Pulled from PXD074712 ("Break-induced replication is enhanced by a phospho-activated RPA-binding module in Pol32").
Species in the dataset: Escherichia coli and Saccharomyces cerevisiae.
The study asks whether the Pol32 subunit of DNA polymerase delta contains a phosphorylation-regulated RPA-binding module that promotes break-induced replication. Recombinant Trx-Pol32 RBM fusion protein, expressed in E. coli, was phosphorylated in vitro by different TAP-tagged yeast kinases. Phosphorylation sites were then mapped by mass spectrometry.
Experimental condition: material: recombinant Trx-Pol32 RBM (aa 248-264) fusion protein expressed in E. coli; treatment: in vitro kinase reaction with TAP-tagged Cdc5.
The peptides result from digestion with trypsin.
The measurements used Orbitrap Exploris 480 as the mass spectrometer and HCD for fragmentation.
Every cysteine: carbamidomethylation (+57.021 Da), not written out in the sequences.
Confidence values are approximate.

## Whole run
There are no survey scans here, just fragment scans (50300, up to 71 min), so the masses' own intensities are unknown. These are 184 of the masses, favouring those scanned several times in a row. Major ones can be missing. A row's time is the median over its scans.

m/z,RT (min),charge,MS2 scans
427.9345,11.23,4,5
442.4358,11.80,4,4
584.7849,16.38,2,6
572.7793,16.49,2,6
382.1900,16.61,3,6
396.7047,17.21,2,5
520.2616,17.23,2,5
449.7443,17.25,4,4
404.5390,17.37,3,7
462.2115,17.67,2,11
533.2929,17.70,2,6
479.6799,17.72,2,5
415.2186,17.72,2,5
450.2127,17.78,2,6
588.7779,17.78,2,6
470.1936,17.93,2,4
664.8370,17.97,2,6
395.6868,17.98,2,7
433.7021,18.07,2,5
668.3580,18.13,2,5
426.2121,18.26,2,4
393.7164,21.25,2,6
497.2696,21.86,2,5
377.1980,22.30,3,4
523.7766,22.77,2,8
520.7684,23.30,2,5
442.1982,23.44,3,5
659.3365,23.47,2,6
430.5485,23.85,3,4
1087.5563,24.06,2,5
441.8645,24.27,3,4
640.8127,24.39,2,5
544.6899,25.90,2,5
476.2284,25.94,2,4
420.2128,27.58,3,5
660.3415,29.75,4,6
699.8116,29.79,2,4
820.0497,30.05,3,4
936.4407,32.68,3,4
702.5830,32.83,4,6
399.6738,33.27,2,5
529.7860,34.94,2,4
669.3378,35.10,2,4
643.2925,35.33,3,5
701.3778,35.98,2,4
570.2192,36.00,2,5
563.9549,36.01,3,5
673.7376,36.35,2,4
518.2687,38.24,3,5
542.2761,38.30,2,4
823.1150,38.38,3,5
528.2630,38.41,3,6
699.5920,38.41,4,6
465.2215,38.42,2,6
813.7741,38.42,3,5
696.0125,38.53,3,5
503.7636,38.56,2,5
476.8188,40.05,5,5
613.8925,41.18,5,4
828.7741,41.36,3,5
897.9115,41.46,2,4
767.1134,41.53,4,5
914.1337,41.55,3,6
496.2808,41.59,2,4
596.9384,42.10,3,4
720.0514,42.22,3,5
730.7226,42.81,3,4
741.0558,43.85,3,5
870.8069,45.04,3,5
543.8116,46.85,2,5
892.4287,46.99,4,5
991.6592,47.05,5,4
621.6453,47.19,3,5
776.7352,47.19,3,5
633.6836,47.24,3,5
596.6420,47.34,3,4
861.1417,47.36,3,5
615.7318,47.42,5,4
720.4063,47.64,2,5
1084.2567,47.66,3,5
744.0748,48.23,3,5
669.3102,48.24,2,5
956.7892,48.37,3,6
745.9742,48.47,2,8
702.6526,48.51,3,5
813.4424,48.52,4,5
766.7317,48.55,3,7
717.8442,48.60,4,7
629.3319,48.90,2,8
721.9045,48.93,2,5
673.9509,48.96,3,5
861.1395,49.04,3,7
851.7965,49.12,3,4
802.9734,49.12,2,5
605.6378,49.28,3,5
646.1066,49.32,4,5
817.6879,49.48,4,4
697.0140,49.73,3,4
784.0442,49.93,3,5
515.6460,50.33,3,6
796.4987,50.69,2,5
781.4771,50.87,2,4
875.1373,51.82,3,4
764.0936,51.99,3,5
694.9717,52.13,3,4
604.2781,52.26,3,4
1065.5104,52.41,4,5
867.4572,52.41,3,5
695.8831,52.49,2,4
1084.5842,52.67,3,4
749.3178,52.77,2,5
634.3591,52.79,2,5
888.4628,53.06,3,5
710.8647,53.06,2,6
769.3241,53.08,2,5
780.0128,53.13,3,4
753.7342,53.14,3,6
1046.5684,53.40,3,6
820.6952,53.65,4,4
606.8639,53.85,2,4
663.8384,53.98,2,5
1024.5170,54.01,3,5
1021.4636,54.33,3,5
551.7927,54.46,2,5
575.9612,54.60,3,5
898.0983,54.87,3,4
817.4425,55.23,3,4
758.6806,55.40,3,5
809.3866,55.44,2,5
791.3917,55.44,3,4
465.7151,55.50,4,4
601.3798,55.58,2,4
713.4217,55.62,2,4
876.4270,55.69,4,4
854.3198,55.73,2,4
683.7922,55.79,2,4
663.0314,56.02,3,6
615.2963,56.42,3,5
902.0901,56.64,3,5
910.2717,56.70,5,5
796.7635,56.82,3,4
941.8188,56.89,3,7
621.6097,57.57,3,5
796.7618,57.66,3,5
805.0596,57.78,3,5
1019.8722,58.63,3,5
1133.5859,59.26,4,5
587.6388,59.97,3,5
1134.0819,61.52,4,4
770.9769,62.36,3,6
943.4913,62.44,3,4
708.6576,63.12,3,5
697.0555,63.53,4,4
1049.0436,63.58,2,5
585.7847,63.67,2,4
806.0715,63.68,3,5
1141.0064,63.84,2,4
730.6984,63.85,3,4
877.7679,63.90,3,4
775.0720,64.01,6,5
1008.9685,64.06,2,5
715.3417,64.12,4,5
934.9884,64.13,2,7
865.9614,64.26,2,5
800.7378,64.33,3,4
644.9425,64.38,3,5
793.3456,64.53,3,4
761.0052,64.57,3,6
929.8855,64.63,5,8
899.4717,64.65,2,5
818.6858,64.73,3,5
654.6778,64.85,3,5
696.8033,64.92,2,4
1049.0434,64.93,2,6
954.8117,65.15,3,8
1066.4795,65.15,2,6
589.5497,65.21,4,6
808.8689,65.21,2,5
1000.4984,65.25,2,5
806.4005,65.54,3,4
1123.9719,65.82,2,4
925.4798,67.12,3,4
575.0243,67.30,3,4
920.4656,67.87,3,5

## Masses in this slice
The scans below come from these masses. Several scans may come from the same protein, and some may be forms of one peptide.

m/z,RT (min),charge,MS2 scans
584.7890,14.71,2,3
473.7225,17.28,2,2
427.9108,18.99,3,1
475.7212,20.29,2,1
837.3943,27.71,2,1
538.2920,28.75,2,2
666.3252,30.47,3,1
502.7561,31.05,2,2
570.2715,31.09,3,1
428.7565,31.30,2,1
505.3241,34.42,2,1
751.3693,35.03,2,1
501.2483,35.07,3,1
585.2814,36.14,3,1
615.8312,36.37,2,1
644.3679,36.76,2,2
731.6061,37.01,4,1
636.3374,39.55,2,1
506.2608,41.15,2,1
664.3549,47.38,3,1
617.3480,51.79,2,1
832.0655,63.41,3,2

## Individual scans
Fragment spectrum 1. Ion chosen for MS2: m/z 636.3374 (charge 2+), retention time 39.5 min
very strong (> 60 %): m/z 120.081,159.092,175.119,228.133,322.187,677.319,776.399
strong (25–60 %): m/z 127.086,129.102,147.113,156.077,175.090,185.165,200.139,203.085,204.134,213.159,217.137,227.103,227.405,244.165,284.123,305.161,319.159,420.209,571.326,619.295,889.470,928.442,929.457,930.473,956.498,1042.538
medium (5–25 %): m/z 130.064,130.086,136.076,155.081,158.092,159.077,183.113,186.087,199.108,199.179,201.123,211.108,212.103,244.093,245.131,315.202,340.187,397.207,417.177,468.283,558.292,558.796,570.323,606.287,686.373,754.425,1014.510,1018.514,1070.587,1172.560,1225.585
Peak assignments: 147.113 [y1] | 204.134 [y2] | 319.159 [y3] | 420.209 [y4] | 606.287 [y5] | 677.319 [y6] | 776.399 [y7] | 889.470 [y8] | 1018.514 [y9] | 558.292 [y10^2] | 130.086 [y1-NH3] | 129.102 [a2] | 284.123 [internal GPE] | 340.187 [internal PEL] | 397.207 [internal GPEL] | 159.092 [W immonium]
Possible identities:
1. VGPELVAWTDGK [99%]
Source protein: Putative transport protein YbjL (ybjL, P60871)

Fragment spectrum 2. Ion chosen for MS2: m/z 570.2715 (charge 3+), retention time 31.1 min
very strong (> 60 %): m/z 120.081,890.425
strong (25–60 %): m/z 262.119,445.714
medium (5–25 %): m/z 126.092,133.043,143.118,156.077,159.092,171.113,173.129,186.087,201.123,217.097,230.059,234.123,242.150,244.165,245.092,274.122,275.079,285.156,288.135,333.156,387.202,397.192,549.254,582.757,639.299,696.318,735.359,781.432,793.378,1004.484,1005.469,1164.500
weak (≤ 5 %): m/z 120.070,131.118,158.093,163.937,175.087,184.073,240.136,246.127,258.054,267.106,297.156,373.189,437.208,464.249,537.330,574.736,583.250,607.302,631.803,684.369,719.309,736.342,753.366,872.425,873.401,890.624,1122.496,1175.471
Peak assignments: 156.077 [y1] | 549.254 [y4] | 696.318 [y5] | 793.378 [y6] | 397.192 [y6^2] | 890.425 [y7] | 445.714 [y7^2] | 1004.484 [y8] | 1164.500 [y9] | 582.757 [y9^2] | 639.299 [y10^2] | 262.119 [b2] | 333.156 [b3] | 267.106 [y2-NH3] | 873.401 [y7-NH3] | 437.208 [y7-NH3^2] | 245.092 [b2-NH3] | 234.123 [a2] | 143.118 [internal AV-CO] | 158.093 [internal NA-CO] | 171.113 [internal AV] | 186.087 [internal NA] | 246.127 [internal LC-CO] | 274.122 [internal LC] | 275.079 [internal CN] | 285.156 [internal NAV] | 373.189 [internal VLC] | 607.302 [internal PPFHQ] | 735.359 [internal PPFHQQ] | 120.081 [F immonium] | 133.043 [C(cam) immonium]
Possible identities:
1. FNAVLCNPPFHQQH [99%]
Source protein: Ribosomal RNA large subunit methyltransferase G (rlmG, Q8XAK8)

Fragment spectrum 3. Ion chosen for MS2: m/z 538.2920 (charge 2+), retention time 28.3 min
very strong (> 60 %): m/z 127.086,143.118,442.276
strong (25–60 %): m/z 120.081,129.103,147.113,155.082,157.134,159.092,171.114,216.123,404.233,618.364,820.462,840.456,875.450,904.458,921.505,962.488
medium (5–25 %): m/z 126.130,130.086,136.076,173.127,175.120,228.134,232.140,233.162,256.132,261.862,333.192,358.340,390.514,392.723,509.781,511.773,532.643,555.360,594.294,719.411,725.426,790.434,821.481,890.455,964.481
Peak assignments: 147.113 [y1] | 333.192 [y2] | 404.233 [y3] | 618.364 [y5] | 719.411 [y6] | 820.462 [y7] | 921.505 [y8] | 509.781 [y9^2] | 155.082 [b2] | 256.132 [b3] | 129.103 [y1-H2O] | 130.086 [y1-NH3] | 127.086 [a2] | 228.134 [a3] | 159.092 [W immonium]
Possible identities:
1. GPTTTTLAWK [99%]
Source protein: Ribosomal RNA large subunit methyltransferase G (rlmG, Q8XAK8)

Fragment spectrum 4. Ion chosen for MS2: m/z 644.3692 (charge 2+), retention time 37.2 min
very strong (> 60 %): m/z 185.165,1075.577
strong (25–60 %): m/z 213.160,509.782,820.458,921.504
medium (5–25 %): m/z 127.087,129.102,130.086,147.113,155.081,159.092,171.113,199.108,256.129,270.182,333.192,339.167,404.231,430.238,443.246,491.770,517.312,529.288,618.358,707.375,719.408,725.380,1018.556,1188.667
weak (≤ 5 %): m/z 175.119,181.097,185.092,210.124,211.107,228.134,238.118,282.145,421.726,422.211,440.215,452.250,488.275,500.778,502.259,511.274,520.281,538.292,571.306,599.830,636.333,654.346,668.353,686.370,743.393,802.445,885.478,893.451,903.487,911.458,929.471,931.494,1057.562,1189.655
Compared with scan 3, this peptide measures about 212.15 Da heavier. Recurring here: that scan's y1, y2, y3, y5, y6, y7, y8 and y9^2.
Peak assignments: 147.113 [y1] | 333.192 [y2] | 404.231 [y3] | 517.312 [y4] | 618.358 [y5] | 719.408 [y6] | 820.458 [y7] | 921.504 [y8] | 1018.556 [y9] | 509.782 [y9^2] | 1075.577 [y10] | 538.292 [y10^2] | 1188.667 [y11] | 213.160 [b2] | 270.182 [b3] | 129.102 [y1-H2O] | 130.086 [y1-NH3] | 802.445 [y7-H2O] | 903.487 [y8-H2O] | 452.250 [y8-H2O^2] | 500.778 [y9-H2O^2] | 1057.562 [y10-H2O] | 529.288 [y10-H2O^2] | 185.165 [a2] | 127.087 [internal GP-CO] | 155.081 [internal GP] | 171.113 [internal LG] | 181.097 [internal PT-H2O] | 199.108 [internal PT] | 238.118 [internal GPT-H2O] | 256.129 [internal GPT] | 159.092 [W immonium]
Possible identities:
1. VLGPTTTTLAWK [99%]
Source protein: Ribosomal RNA large subunit methyltransferase G (rlmG, Q8XAK8)

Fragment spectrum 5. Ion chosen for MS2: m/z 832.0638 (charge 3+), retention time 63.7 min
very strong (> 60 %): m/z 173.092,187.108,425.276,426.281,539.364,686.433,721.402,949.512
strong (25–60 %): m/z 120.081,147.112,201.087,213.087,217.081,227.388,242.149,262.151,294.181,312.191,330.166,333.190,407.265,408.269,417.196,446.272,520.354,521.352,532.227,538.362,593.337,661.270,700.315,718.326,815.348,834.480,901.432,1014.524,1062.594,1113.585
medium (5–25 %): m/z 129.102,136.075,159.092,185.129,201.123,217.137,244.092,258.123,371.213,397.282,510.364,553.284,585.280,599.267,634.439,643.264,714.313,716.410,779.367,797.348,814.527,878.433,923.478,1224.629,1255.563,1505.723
Peak assignments: 262.151 [y2] | 333.190 [y3] | 446.272 [y4] | 593.337 [y5] | 721.402 [y6] | 834.480 [y7] | 949.512 [y8] | 1062.594 [y9] | 258.123 [b2] | 371.213 [b3] | 585.280 [b5-H2O] | 120.081 [F immonium] | 159.092 [W immonium]
Possible identities:
1. WALMTETPDEEELDLQFLASR [99%]
Source protein: Molybdopterin-guanine dinucleotide biosynthesis adapter protein (mobB, P32125)

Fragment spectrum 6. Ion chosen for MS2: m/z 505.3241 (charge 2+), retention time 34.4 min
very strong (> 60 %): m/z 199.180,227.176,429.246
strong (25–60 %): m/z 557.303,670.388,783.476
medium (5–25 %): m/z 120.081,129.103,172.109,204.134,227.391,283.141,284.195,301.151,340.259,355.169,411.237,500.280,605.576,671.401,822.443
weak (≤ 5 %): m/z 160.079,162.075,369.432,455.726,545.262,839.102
Peak assignments: 204.134 [y2] | 429.246 [y5] | 500.280 [y6] | 557.303 [y7] | 670.388 [y8] | 783.476 [y9] | 227.176 [b2] | 340.259 [b3] | 129.103 [y1-H2O] | 199.180 [a2] | 283.141 [internal GAPG] | 284.195 [internal LLG]
Possible identities:
1. IILLGAPGAGK [99%]
Source protein: Adenylate kinase (adk, P69442)

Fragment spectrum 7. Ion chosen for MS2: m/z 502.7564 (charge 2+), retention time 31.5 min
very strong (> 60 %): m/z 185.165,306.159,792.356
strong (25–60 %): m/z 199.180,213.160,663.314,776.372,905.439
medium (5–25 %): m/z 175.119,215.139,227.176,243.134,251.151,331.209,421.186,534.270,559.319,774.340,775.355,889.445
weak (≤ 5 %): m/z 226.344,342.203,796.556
Peak assignments: 175.119 [y1] | 306.159 [y2] | 421.186 [y3] | 534.270 [y4] | 663.314 [y5] | 792.356 [y6] | 905.439 [y7] | 213.160 [b2] | 342.203 [b3] | 774.340 [y6-H2O] | 185.165 [a2] | 215.139 [internal LE-CO] | 243.134 [internal LE]
Possible identities:
1. VLEELDMR [99%]
Source protein: ATP-dependent RNA helicase SUB2 (SUB2, Q07478, Saccharomyces cerevisiae)

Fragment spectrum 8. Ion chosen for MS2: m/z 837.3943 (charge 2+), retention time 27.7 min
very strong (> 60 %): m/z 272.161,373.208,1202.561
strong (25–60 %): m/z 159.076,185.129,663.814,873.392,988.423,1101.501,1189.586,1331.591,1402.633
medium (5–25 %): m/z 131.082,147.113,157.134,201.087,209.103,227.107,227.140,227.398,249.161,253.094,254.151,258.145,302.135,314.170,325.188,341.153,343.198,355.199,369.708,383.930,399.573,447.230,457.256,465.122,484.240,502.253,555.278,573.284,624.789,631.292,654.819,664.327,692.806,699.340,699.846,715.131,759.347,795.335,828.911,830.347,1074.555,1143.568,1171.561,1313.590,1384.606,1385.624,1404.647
Peak assignments: 147.113 [y1] | 373.208 [y3] | 502.253 [y4] | 631.292 [y5] | 759.347 [y6] | 873.392 [y7] | 988.423 [y8] | 1101.501 [y9] | 1202.561 [y10] | 1331.591 [y11] | 1402.633 [y12] | 159.076 [b2] | 272.161 [b3] | 343.198 [b4] | 573.284 [b6] | 258.145 [y2-H2O] | 355.199 [y3-H2O] | 484.240 [y4-H2O] | 1313.590 [y11-H2O] | 1384.606 [y12-H2O] | 1385.624 [y12-NH3] | 692.806 [y12-H2O^2] | 254.151 [b3-H2O] | 325.188 [b4-H2O] | 555.278 [b6-H2O] | 131.082 [a2] | 157.134 [internal AL-CO] | 185.129 [internal AL] | 201.087 [internal AE] | 302.135 [internal AET] | 314.170 [internal LAE]
Possible identities:
1. SALAETLDNQEEPEK [99%]
Source protein: Chain length determinant protein (wzzB, A0A0H3JIB9)

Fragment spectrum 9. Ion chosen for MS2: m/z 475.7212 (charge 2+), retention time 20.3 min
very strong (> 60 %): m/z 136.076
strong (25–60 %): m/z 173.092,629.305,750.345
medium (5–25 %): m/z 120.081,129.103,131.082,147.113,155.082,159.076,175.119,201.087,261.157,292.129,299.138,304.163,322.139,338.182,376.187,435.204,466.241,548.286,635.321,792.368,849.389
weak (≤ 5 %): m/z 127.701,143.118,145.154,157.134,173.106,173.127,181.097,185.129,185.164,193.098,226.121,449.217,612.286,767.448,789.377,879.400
Peak assignments: 175.119 [y1] | 338.182 [y2] | 466.241 [y3] | 629.305 [y4] | 792.368 [y5] | 849.389 [y6] | 159.076 [b2] | 322.139 [b3] | 449.217 [y3-NH3] | 131.082 [a2] | 292.129 [internal YQ] | 136.076 [Y immonium]
Possible identities:
1. TGYYQYR [99%]
Source protein: Phosphoethanolamine transferase EptC (eptC, P0CB39)

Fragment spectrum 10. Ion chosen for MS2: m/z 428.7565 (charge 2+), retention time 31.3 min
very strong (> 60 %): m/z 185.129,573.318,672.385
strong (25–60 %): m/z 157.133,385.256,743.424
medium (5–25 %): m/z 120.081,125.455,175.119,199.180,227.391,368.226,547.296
Peak assignments: 175.119 [y1] | 385.256 [y3] | 573.318 [y5] | 672.385 [y6] | 743.424 [y7] | 185.129 [b2] | 368.226 [y3-NH3] | 157.133 [a2]
Possible identities:
1. LAVGMPIR [99%]
Source protein: Lipophilic envelope-spanning tunnel protein B (letB, P76272)

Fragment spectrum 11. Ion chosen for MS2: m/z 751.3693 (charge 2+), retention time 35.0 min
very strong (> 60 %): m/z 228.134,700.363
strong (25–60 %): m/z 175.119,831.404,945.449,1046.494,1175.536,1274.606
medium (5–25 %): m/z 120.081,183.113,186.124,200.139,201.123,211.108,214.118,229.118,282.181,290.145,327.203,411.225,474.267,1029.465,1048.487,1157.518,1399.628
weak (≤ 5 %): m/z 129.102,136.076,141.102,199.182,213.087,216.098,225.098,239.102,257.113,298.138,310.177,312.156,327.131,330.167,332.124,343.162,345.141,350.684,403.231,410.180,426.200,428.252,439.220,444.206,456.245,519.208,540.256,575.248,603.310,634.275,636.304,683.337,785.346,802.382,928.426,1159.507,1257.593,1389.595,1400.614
Peak assignments: 175.119 [y1] | 290.145 [y2] | 403.231 [y3] | 474.267 [y4] | 603.310 [y5] | 700.363 [y6] | 350.684 [y6^2] | 831.404 [y7] | 945.449 [y8] | 1046.494 [y9] | 1175.536 [y10] | 1274.606 [y11] | 228.134 [b2] | 327.203 [b3] | 456.245 [b4] | 802.382 [b7] | 683.337 [y6-NH3] | 928.426 [y8-NH3] | 1029.465 [y9-NH3] | 1157.518 [y10-H2O] | 211.108 [b2-NH3] | 310.177 [b3-NH3] | 439.220 [b4-NH3] | 785.346 [b7-NH3] | 200.139 [a2] | 428.252 [a4] | 186.124 [internal NV-CO] | 201.123 [internal VE-CO] | 214.118 [internal NV] | 216.098 [internal TN] | 229.118 [internal VE] | 298.138 [internal PEA] | 312.156 [internal VET-H2O] | 327.131 [internal ETN-H2O] | 330.167 [internal VET] | 343.162 [internal NVE] | 345.141 [internal ETN] | 411.225 [internal PEAL] | 444.206 [internal NVET]
Possible identities:
1. LNVETNMPEALDR [99%]
Source protein: Ribosomal RNA large subunit methyltransferase G (rlmG, Q8XAK8)

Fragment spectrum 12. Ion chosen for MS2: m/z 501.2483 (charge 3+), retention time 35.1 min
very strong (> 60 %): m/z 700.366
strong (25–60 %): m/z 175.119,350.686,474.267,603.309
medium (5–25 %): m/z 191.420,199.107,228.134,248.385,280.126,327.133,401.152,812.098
The same neutral mass as scan 11, in a different charge state and at about the same time. The peaks in common include scan 11's b2, y1, y4, y5, y6 and y6^2.
Peak assignments: 175.119 [y1] | 474.267 [y4] | 603.309 [y5] | 700.366 [y6] | 350.686 [y6^2] | 228.134 [b2]
Possible identities:
1. LNVETNMPEALDR [90%]
Source protein: Ribosomal RNA large subunit methyltransferase G (rlmG, Q8XAK8)

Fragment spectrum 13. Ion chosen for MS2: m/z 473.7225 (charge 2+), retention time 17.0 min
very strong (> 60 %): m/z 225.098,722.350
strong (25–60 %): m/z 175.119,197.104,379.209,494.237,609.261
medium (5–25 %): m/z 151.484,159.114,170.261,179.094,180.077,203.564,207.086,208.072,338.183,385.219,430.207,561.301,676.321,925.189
Peak assignments: 175.119 [y1] | 379.209 [y3] | 494.237 [y4] | 609.261 [y5] | 722.350 [y6] | 430.207 [y7^2] | 225.098 [b2] | 338.183 [b3] | 207.086 [b2-H2O] | 197.104 [a2]
Possible identities:
1. SHLDN[Deamidated]GFR [99%]
Source protein: Ribosomal RNA large subunit methyltransferase G (rlmG, Q8XAK8)

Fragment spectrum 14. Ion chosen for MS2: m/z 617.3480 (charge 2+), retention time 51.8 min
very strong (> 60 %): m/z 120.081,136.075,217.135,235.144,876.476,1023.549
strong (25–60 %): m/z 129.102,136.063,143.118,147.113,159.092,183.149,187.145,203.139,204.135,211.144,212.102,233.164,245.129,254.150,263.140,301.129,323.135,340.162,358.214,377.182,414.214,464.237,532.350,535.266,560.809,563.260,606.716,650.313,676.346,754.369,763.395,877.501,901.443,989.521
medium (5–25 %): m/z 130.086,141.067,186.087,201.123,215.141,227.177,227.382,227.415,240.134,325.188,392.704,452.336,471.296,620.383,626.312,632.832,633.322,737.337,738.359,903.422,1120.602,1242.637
Peak assignments: 147.113 [y1] | 464.237 [y4] | 650.313 [y5] | 763.395 [y6] | 876.476 [y7] | 1023.549 [y8] | 1120.602 [y9] | 560.809 [y9^2] | 211.144 [b2] | 358.214 [b3] | 471.296 [b4] | 129.102 [y1-H2O] | 130.086 [y1-NH3] | 183.149 [a2] | 120.081 [F immonium] | 159.092 [W immonium]
Possible identities:
1. IPFLLWTSEK [99%]
Source protein: Phosphoethanolamine transferase EptC (eptC, P0CB39)

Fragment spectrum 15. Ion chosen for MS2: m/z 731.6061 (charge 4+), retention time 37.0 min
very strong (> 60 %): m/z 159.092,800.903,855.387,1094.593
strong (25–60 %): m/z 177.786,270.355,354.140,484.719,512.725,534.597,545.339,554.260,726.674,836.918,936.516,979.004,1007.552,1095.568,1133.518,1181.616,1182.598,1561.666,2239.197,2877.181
Peak assignments: 545.339 [y5] | 936.516 [y8] | 1007.552 [y9] | 1094.593 [y10] | 1181.616 [y11] | 800.903 [y15^2] | 979.004 [y19^2] | 354.140 [b3] | 512.725 [b9^2]
Possible identities:
1. DTHFETVHGLDAPGQHSSAYDLAVLSR [90%]
Source protein: D-alanyl-D-alanine carboxypeptidase DacD (dacD, P33013)

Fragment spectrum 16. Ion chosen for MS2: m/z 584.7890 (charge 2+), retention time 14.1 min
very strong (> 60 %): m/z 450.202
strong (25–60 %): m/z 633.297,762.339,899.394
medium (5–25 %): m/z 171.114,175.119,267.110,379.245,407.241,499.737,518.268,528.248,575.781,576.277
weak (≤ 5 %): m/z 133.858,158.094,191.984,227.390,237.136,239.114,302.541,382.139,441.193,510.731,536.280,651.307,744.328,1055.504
Peak assignments: 175.119 [y1] | 518.268 [y4] | 633.297 [y5] | 762.339 [y6] | 899.394 [y7] | 450.202 [y7^2] | 499.737 [y8^2] | 528.248 [y9^2] | 171.114 [b2] | 407.241 [b4] | 536.280 [b5] | 651.307 [b6] | 158.094 [y1-NH3] | 744.328 [y6-H2O] | 441.193 [y7-H2O^2] | 379.245 [a4] | 575.781 [parent-H2O^2] | 576.277 [parent-NH3^2] | 237.136 [internal VH] | 239.114 [internal HE-CO] | 267.110 [internal HE] | 382.139 [internal HED]
Possible identities:
1. LGVHEDTQNR [99%]
Source protein: ATP-dependent molecular chaperone HSC82 (HSC82, P15108, Saccharomyces cerevisiae) (or a close relative)

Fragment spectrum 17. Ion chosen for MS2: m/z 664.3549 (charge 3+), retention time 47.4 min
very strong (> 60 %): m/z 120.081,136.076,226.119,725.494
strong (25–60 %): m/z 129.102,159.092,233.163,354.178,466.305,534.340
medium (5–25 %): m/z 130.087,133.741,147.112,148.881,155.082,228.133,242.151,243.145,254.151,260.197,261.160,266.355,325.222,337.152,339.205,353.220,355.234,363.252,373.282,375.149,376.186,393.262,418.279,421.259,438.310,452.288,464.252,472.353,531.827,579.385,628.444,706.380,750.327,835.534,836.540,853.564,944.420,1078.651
Peak assignments: 147.112 [y1] | 260.197 [y2] | 373.282 [y3] | 472.353 [y4] | 628.444 [y6] | 725.494 [y7] | 363.252 [y7^2] | 853.564 [y8] | 1078.651 [y10] | 261.160 [b2] | 376.186 [b3] | 750.327 [b7] | 129.102 [y1-H2O] | 130.087 [y1-NH3] | 836.540 [y8-NH3] | 243.145 [b2-H2O] | 233.163 [a2] | 155.082 [internal PG] | 226.119 [internal PQ] | 254.151 [internal PGV] | 353.220 [internal PGVV] | 354.178 [internal PQQ] | 375.149 [internal DSTA] | 466.305 [internal PGVVL] | 579.385 [internal PGVVLI] | 120.081 [F immonium] | 136.076 [Y immonium]
Possible identities:
1. FLDSTADYPQQPGVVLIK [99%]
Source protein: Ribosomal RNA large subunit methyltransferase G (rlmG, Q8XAK8)

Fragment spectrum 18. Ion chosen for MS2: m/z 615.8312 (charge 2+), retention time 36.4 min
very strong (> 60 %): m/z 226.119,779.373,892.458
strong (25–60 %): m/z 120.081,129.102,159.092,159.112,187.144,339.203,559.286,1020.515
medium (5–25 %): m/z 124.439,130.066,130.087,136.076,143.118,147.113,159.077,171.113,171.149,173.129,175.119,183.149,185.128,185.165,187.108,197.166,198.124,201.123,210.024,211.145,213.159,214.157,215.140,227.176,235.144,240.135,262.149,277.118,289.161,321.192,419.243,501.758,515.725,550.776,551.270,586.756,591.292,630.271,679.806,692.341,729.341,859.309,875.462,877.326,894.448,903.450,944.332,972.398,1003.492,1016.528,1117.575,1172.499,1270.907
Peak assignments: 175.119 [y1] | 419.243 [y3] | 591.292 [y5] | 692.341 [y6] | 779.373 [y7] | 892.458 [y8] | 1020.515 [y9] | 1117.575 [y10] | 559.286 [y10^2] | 211.145 [b2] | 339.203 [b3] | 1003.492 [y9-NH3] | 501.758 [y9-H2O^2] | 550.776 [y10-NH3^2] | 321.192 [b3-H2O] | 183.149 [a2]
Possible identities:
1. IPQISTGDMLR [99%]
Source protein: Adenylate kinase (adk, P69442)

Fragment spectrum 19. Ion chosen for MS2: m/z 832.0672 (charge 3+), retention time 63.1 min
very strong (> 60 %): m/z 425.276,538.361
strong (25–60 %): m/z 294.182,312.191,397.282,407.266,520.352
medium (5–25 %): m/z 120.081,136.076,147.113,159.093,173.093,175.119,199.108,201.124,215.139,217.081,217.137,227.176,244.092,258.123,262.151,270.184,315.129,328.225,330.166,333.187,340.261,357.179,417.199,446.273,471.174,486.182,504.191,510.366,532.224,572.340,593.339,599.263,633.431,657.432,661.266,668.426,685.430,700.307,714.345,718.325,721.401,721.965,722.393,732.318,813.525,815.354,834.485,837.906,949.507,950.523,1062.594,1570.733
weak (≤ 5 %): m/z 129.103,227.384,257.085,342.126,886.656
The same precursor as scan 5. Recurring here: that scan's y2, y3, y4, y5, y6, y7, y8 and y9.
Peak assignments: 175.119 [y1] | 262.151 [y2] | 333.187 [y3] | 446.273 [y4] | 593.339 [y5] | 721.401 [y6] | 834.485 [y7] | 949.507 [y8] | 1062.594 [y9] | 258.123 [b2] | 120.081 [F immonium] | 159.093 [W immonium]
Possible identities:
1. WALMTETPDEEELDLQFLASR [90%]
Source protein: Molybdopterin-guanine dinucleotide biosynthesis adapter protein (mobB, P32125)

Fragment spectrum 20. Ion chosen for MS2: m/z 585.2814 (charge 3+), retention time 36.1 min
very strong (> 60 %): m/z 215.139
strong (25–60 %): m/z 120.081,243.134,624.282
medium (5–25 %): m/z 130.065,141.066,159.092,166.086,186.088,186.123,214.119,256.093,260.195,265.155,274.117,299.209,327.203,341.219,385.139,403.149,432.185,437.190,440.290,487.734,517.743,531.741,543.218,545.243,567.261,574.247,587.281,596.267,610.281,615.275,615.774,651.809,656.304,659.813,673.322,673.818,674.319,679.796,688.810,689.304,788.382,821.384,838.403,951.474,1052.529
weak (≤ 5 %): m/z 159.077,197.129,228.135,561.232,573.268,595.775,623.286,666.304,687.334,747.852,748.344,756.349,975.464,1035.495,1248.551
Peak assignments: 166.086 [y1] | 265.155 [y2] | 838.403 [y7] | 951.474 [y8] | 1052.529 [y9] | 756.349 [y13^2] | 243.134 [b2] | 747.852 [y13-NH3^2] | 1035.495 [b9-H2O] | 215.139 [a2] | 403.149 [internal EGTD] | 437.190 [internal NHAN] | 120.081 [F immonium] | 159.092 [W immonium]
Possible identities:
1. LEGTDWTIHNHANVF [85%]
2. anything else [15%]
Source protein: Ribosomal RNA large subunit methyltransferase G (rlmG, Q8XAK8)

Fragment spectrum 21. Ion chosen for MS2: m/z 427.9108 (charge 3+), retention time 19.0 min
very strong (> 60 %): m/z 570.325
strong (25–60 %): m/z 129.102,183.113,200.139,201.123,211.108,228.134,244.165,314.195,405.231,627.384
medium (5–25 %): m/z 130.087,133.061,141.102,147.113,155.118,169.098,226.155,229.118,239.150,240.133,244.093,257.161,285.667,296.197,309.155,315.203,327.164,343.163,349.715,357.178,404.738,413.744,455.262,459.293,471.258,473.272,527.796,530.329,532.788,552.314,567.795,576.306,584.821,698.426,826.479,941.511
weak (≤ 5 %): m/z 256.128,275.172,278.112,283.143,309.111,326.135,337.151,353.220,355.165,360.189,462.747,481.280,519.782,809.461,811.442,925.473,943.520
Peak assignments: 147.113 [y1] | 244.165 [y2] | 315.203 [y3] | 473.272 [y5] | 570.325 [y6] | 285.667 [y6^2] | 698.426 [y7] | 349.715 [y7^2] | 826.479 [y8] | 413.744 [y8^2] | 941.511 [y9] | 471.258 [y9^2] | 527.796 [y10^2] | 584.821 [y11^2] | 228.134 [b2] | 809.461 [b7] | 405.231 [b7^2] | 519.782 [b10^2] | 129.102 [y1-H2O] | 130.087 [y1-NH3] | 226.155 [y2-H2O] | 455.262 [y5-H2O] | 552.314 [y6-H2O] | 404.738 [y8-H2O^2] | 462.747 [y9-NH3^2] | 576.306 [y11-NH3^2] | 211.108 [b2-NH3] | 200.139 [a2] | 141.102 [internal AP-CO] | 169.098 [internal AP] | 201.123 [internal ID-CO] | 229.118 [internal ID] | 244.093 [internal DQ] | 256.128 [internal PGT] | 257.161 [internal QK] | 327.164 [internal PGTA] | 343.163 [internal NID] | 357.178 [internal IDQ]
Possible identities:
1. LNIDQKPGTAPK [75%]
2. anything else [25%]

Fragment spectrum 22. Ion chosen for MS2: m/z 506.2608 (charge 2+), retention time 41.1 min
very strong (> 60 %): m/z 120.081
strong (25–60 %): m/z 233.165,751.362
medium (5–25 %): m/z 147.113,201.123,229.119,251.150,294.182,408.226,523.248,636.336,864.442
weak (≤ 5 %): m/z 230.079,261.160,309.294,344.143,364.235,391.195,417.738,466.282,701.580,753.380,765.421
Peak assignments: 147.113 [y1] | 294.182 [y2] | 408.226 [y3] | 523.248 [y4] | 636.336 [y5] | 751.362 [y6] | 864.442 [y7] | 261.160 [b2] | 391.195 [y3-NH3] | 233.165 [a2] | 201.123 [internal ID-CO] | 229.119 [internal ID] | 230.079 [internal DN] | 344.143 [internal DLD] | 120.081 [F immonium]
Possible identities:
1. FIDLDNFK [99%]
Source protein: Diguanylate cyclase DgcP (dgcP, P76245)

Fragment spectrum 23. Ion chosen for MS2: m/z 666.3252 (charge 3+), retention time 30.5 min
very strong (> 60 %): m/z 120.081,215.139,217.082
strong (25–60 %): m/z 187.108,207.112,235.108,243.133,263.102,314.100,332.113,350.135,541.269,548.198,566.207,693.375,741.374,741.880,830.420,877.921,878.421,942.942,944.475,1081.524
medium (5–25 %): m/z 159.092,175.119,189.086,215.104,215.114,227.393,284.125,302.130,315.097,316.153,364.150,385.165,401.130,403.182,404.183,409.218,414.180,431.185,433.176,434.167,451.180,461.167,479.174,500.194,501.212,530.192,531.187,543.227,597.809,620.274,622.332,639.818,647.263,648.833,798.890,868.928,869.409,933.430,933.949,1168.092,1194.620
Against scan 20, this peptide measures about 243.13 Da heavier. Recurring here: that scan's b2. Shifted by that mass, divided by the ion's charge: scan 20's y1 to 409.218 (y3 here), y7 to 1081.524 (y9 here), y8 to 1194.620 (y10 here), y13^2 to 877.921 (y15^2 here).
Peak assignments: 175.119 [y1] | 409.218 [y3] | 622.332 [y5] | 693.375 [y6] | 830.420 [y7] | 944.475 [y8] | 1081.524 [y9] | 541.269 [y9^2] | 1194.620 [y10] | 597.809 [y10^2] | 741.374 [y12^2] | 798.890 [y13^2] | 877.921 [y15^2] | 243.133 [b2] | 639.818 [y11-NH3^2] | 868.928 [y15-H2O^2] | 869.409 [y15-NH3^2] | 933.430 [y16-H2O^2] | 215.139 [a2] | 120.081 [F immonium] | 159.092 [W immonium] | 741.880 [y12^2 iso1] | 878.421 [y15^2 iso1]
Possible identities:
1. LEGTDWTIHNHANVFSR [99%]
Source protein: Ribosomal RNA large subunit methyltransferase G (rlmG, Q8XAK8)

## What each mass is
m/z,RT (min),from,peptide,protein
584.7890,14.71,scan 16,LGVHEDTQNR,HSC82 (or a close relative)
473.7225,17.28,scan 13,SHLDN[Deamidated]GFR,rlmG
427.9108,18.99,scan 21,LNIDQKPGTAPK (uncertain),-
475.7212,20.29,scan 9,TGYYQYR,eptC
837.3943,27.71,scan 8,SALAETLDNQEEPEK,wzzB
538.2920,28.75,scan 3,GPTTTTLAWK,rlmG
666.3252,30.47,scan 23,LEGTDWTIHNHANVFSR,rlmG
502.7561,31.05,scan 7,VLEELDMR,SUB2
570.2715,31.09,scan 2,FNAVLCNPPFHQQH,rlmG
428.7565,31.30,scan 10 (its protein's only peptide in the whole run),LAVGMPIR,letB (rests on one peptide)
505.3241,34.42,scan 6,IILLGAPGAGK,adk
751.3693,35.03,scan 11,LNVETNMPEALDR,rlmG
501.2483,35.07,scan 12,LNVETNMPEALDR,rlmG
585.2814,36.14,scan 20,LEGTDWTIHNHANVF,rlmG
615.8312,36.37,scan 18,IPQISTGDMLR,adk
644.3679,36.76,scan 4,VLGPTTTTLAWK,rlmG
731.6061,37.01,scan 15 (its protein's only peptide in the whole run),DTHFETVHGLDAPGQHSSAYDLAVLSR,dacD (rests on one peptide)
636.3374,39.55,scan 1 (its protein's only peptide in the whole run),VGPELVAWTDGK,ybjL (rests on one peptide)
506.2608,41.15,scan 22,FIDLDNFK,dgcP
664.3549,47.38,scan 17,FLDSTADYPQQPGVVLIK,rlmG
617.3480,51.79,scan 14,IPFLLWTSEK,eptC
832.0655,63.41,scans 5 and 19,WALMTETPDEEELDLQFLASR,mobB

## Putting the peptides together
- Scans 2, 3, 4, 11, 12, 13, 17, 20 and 23: 8 peptides of Ribosomal RNA large subunit methyltransferase G (rlmG, Q8XAK8). These scans cover residues 2-9, 96-113, 158-169, 194-210, 270-282 and 299-312 of its 378 residues.
- Scans 6 and 18: 2 peptides of Adenylate kinase (adk, P69442). These scans cover residues 3-13 and 26-36 of its 214 residues.
- Scans 9 and 14: 2 peptides of Phosphoethanolamine transferase EptC (eptC, P0CB39). These scans cover residues 200-206 and 489-498 of its 577 residues.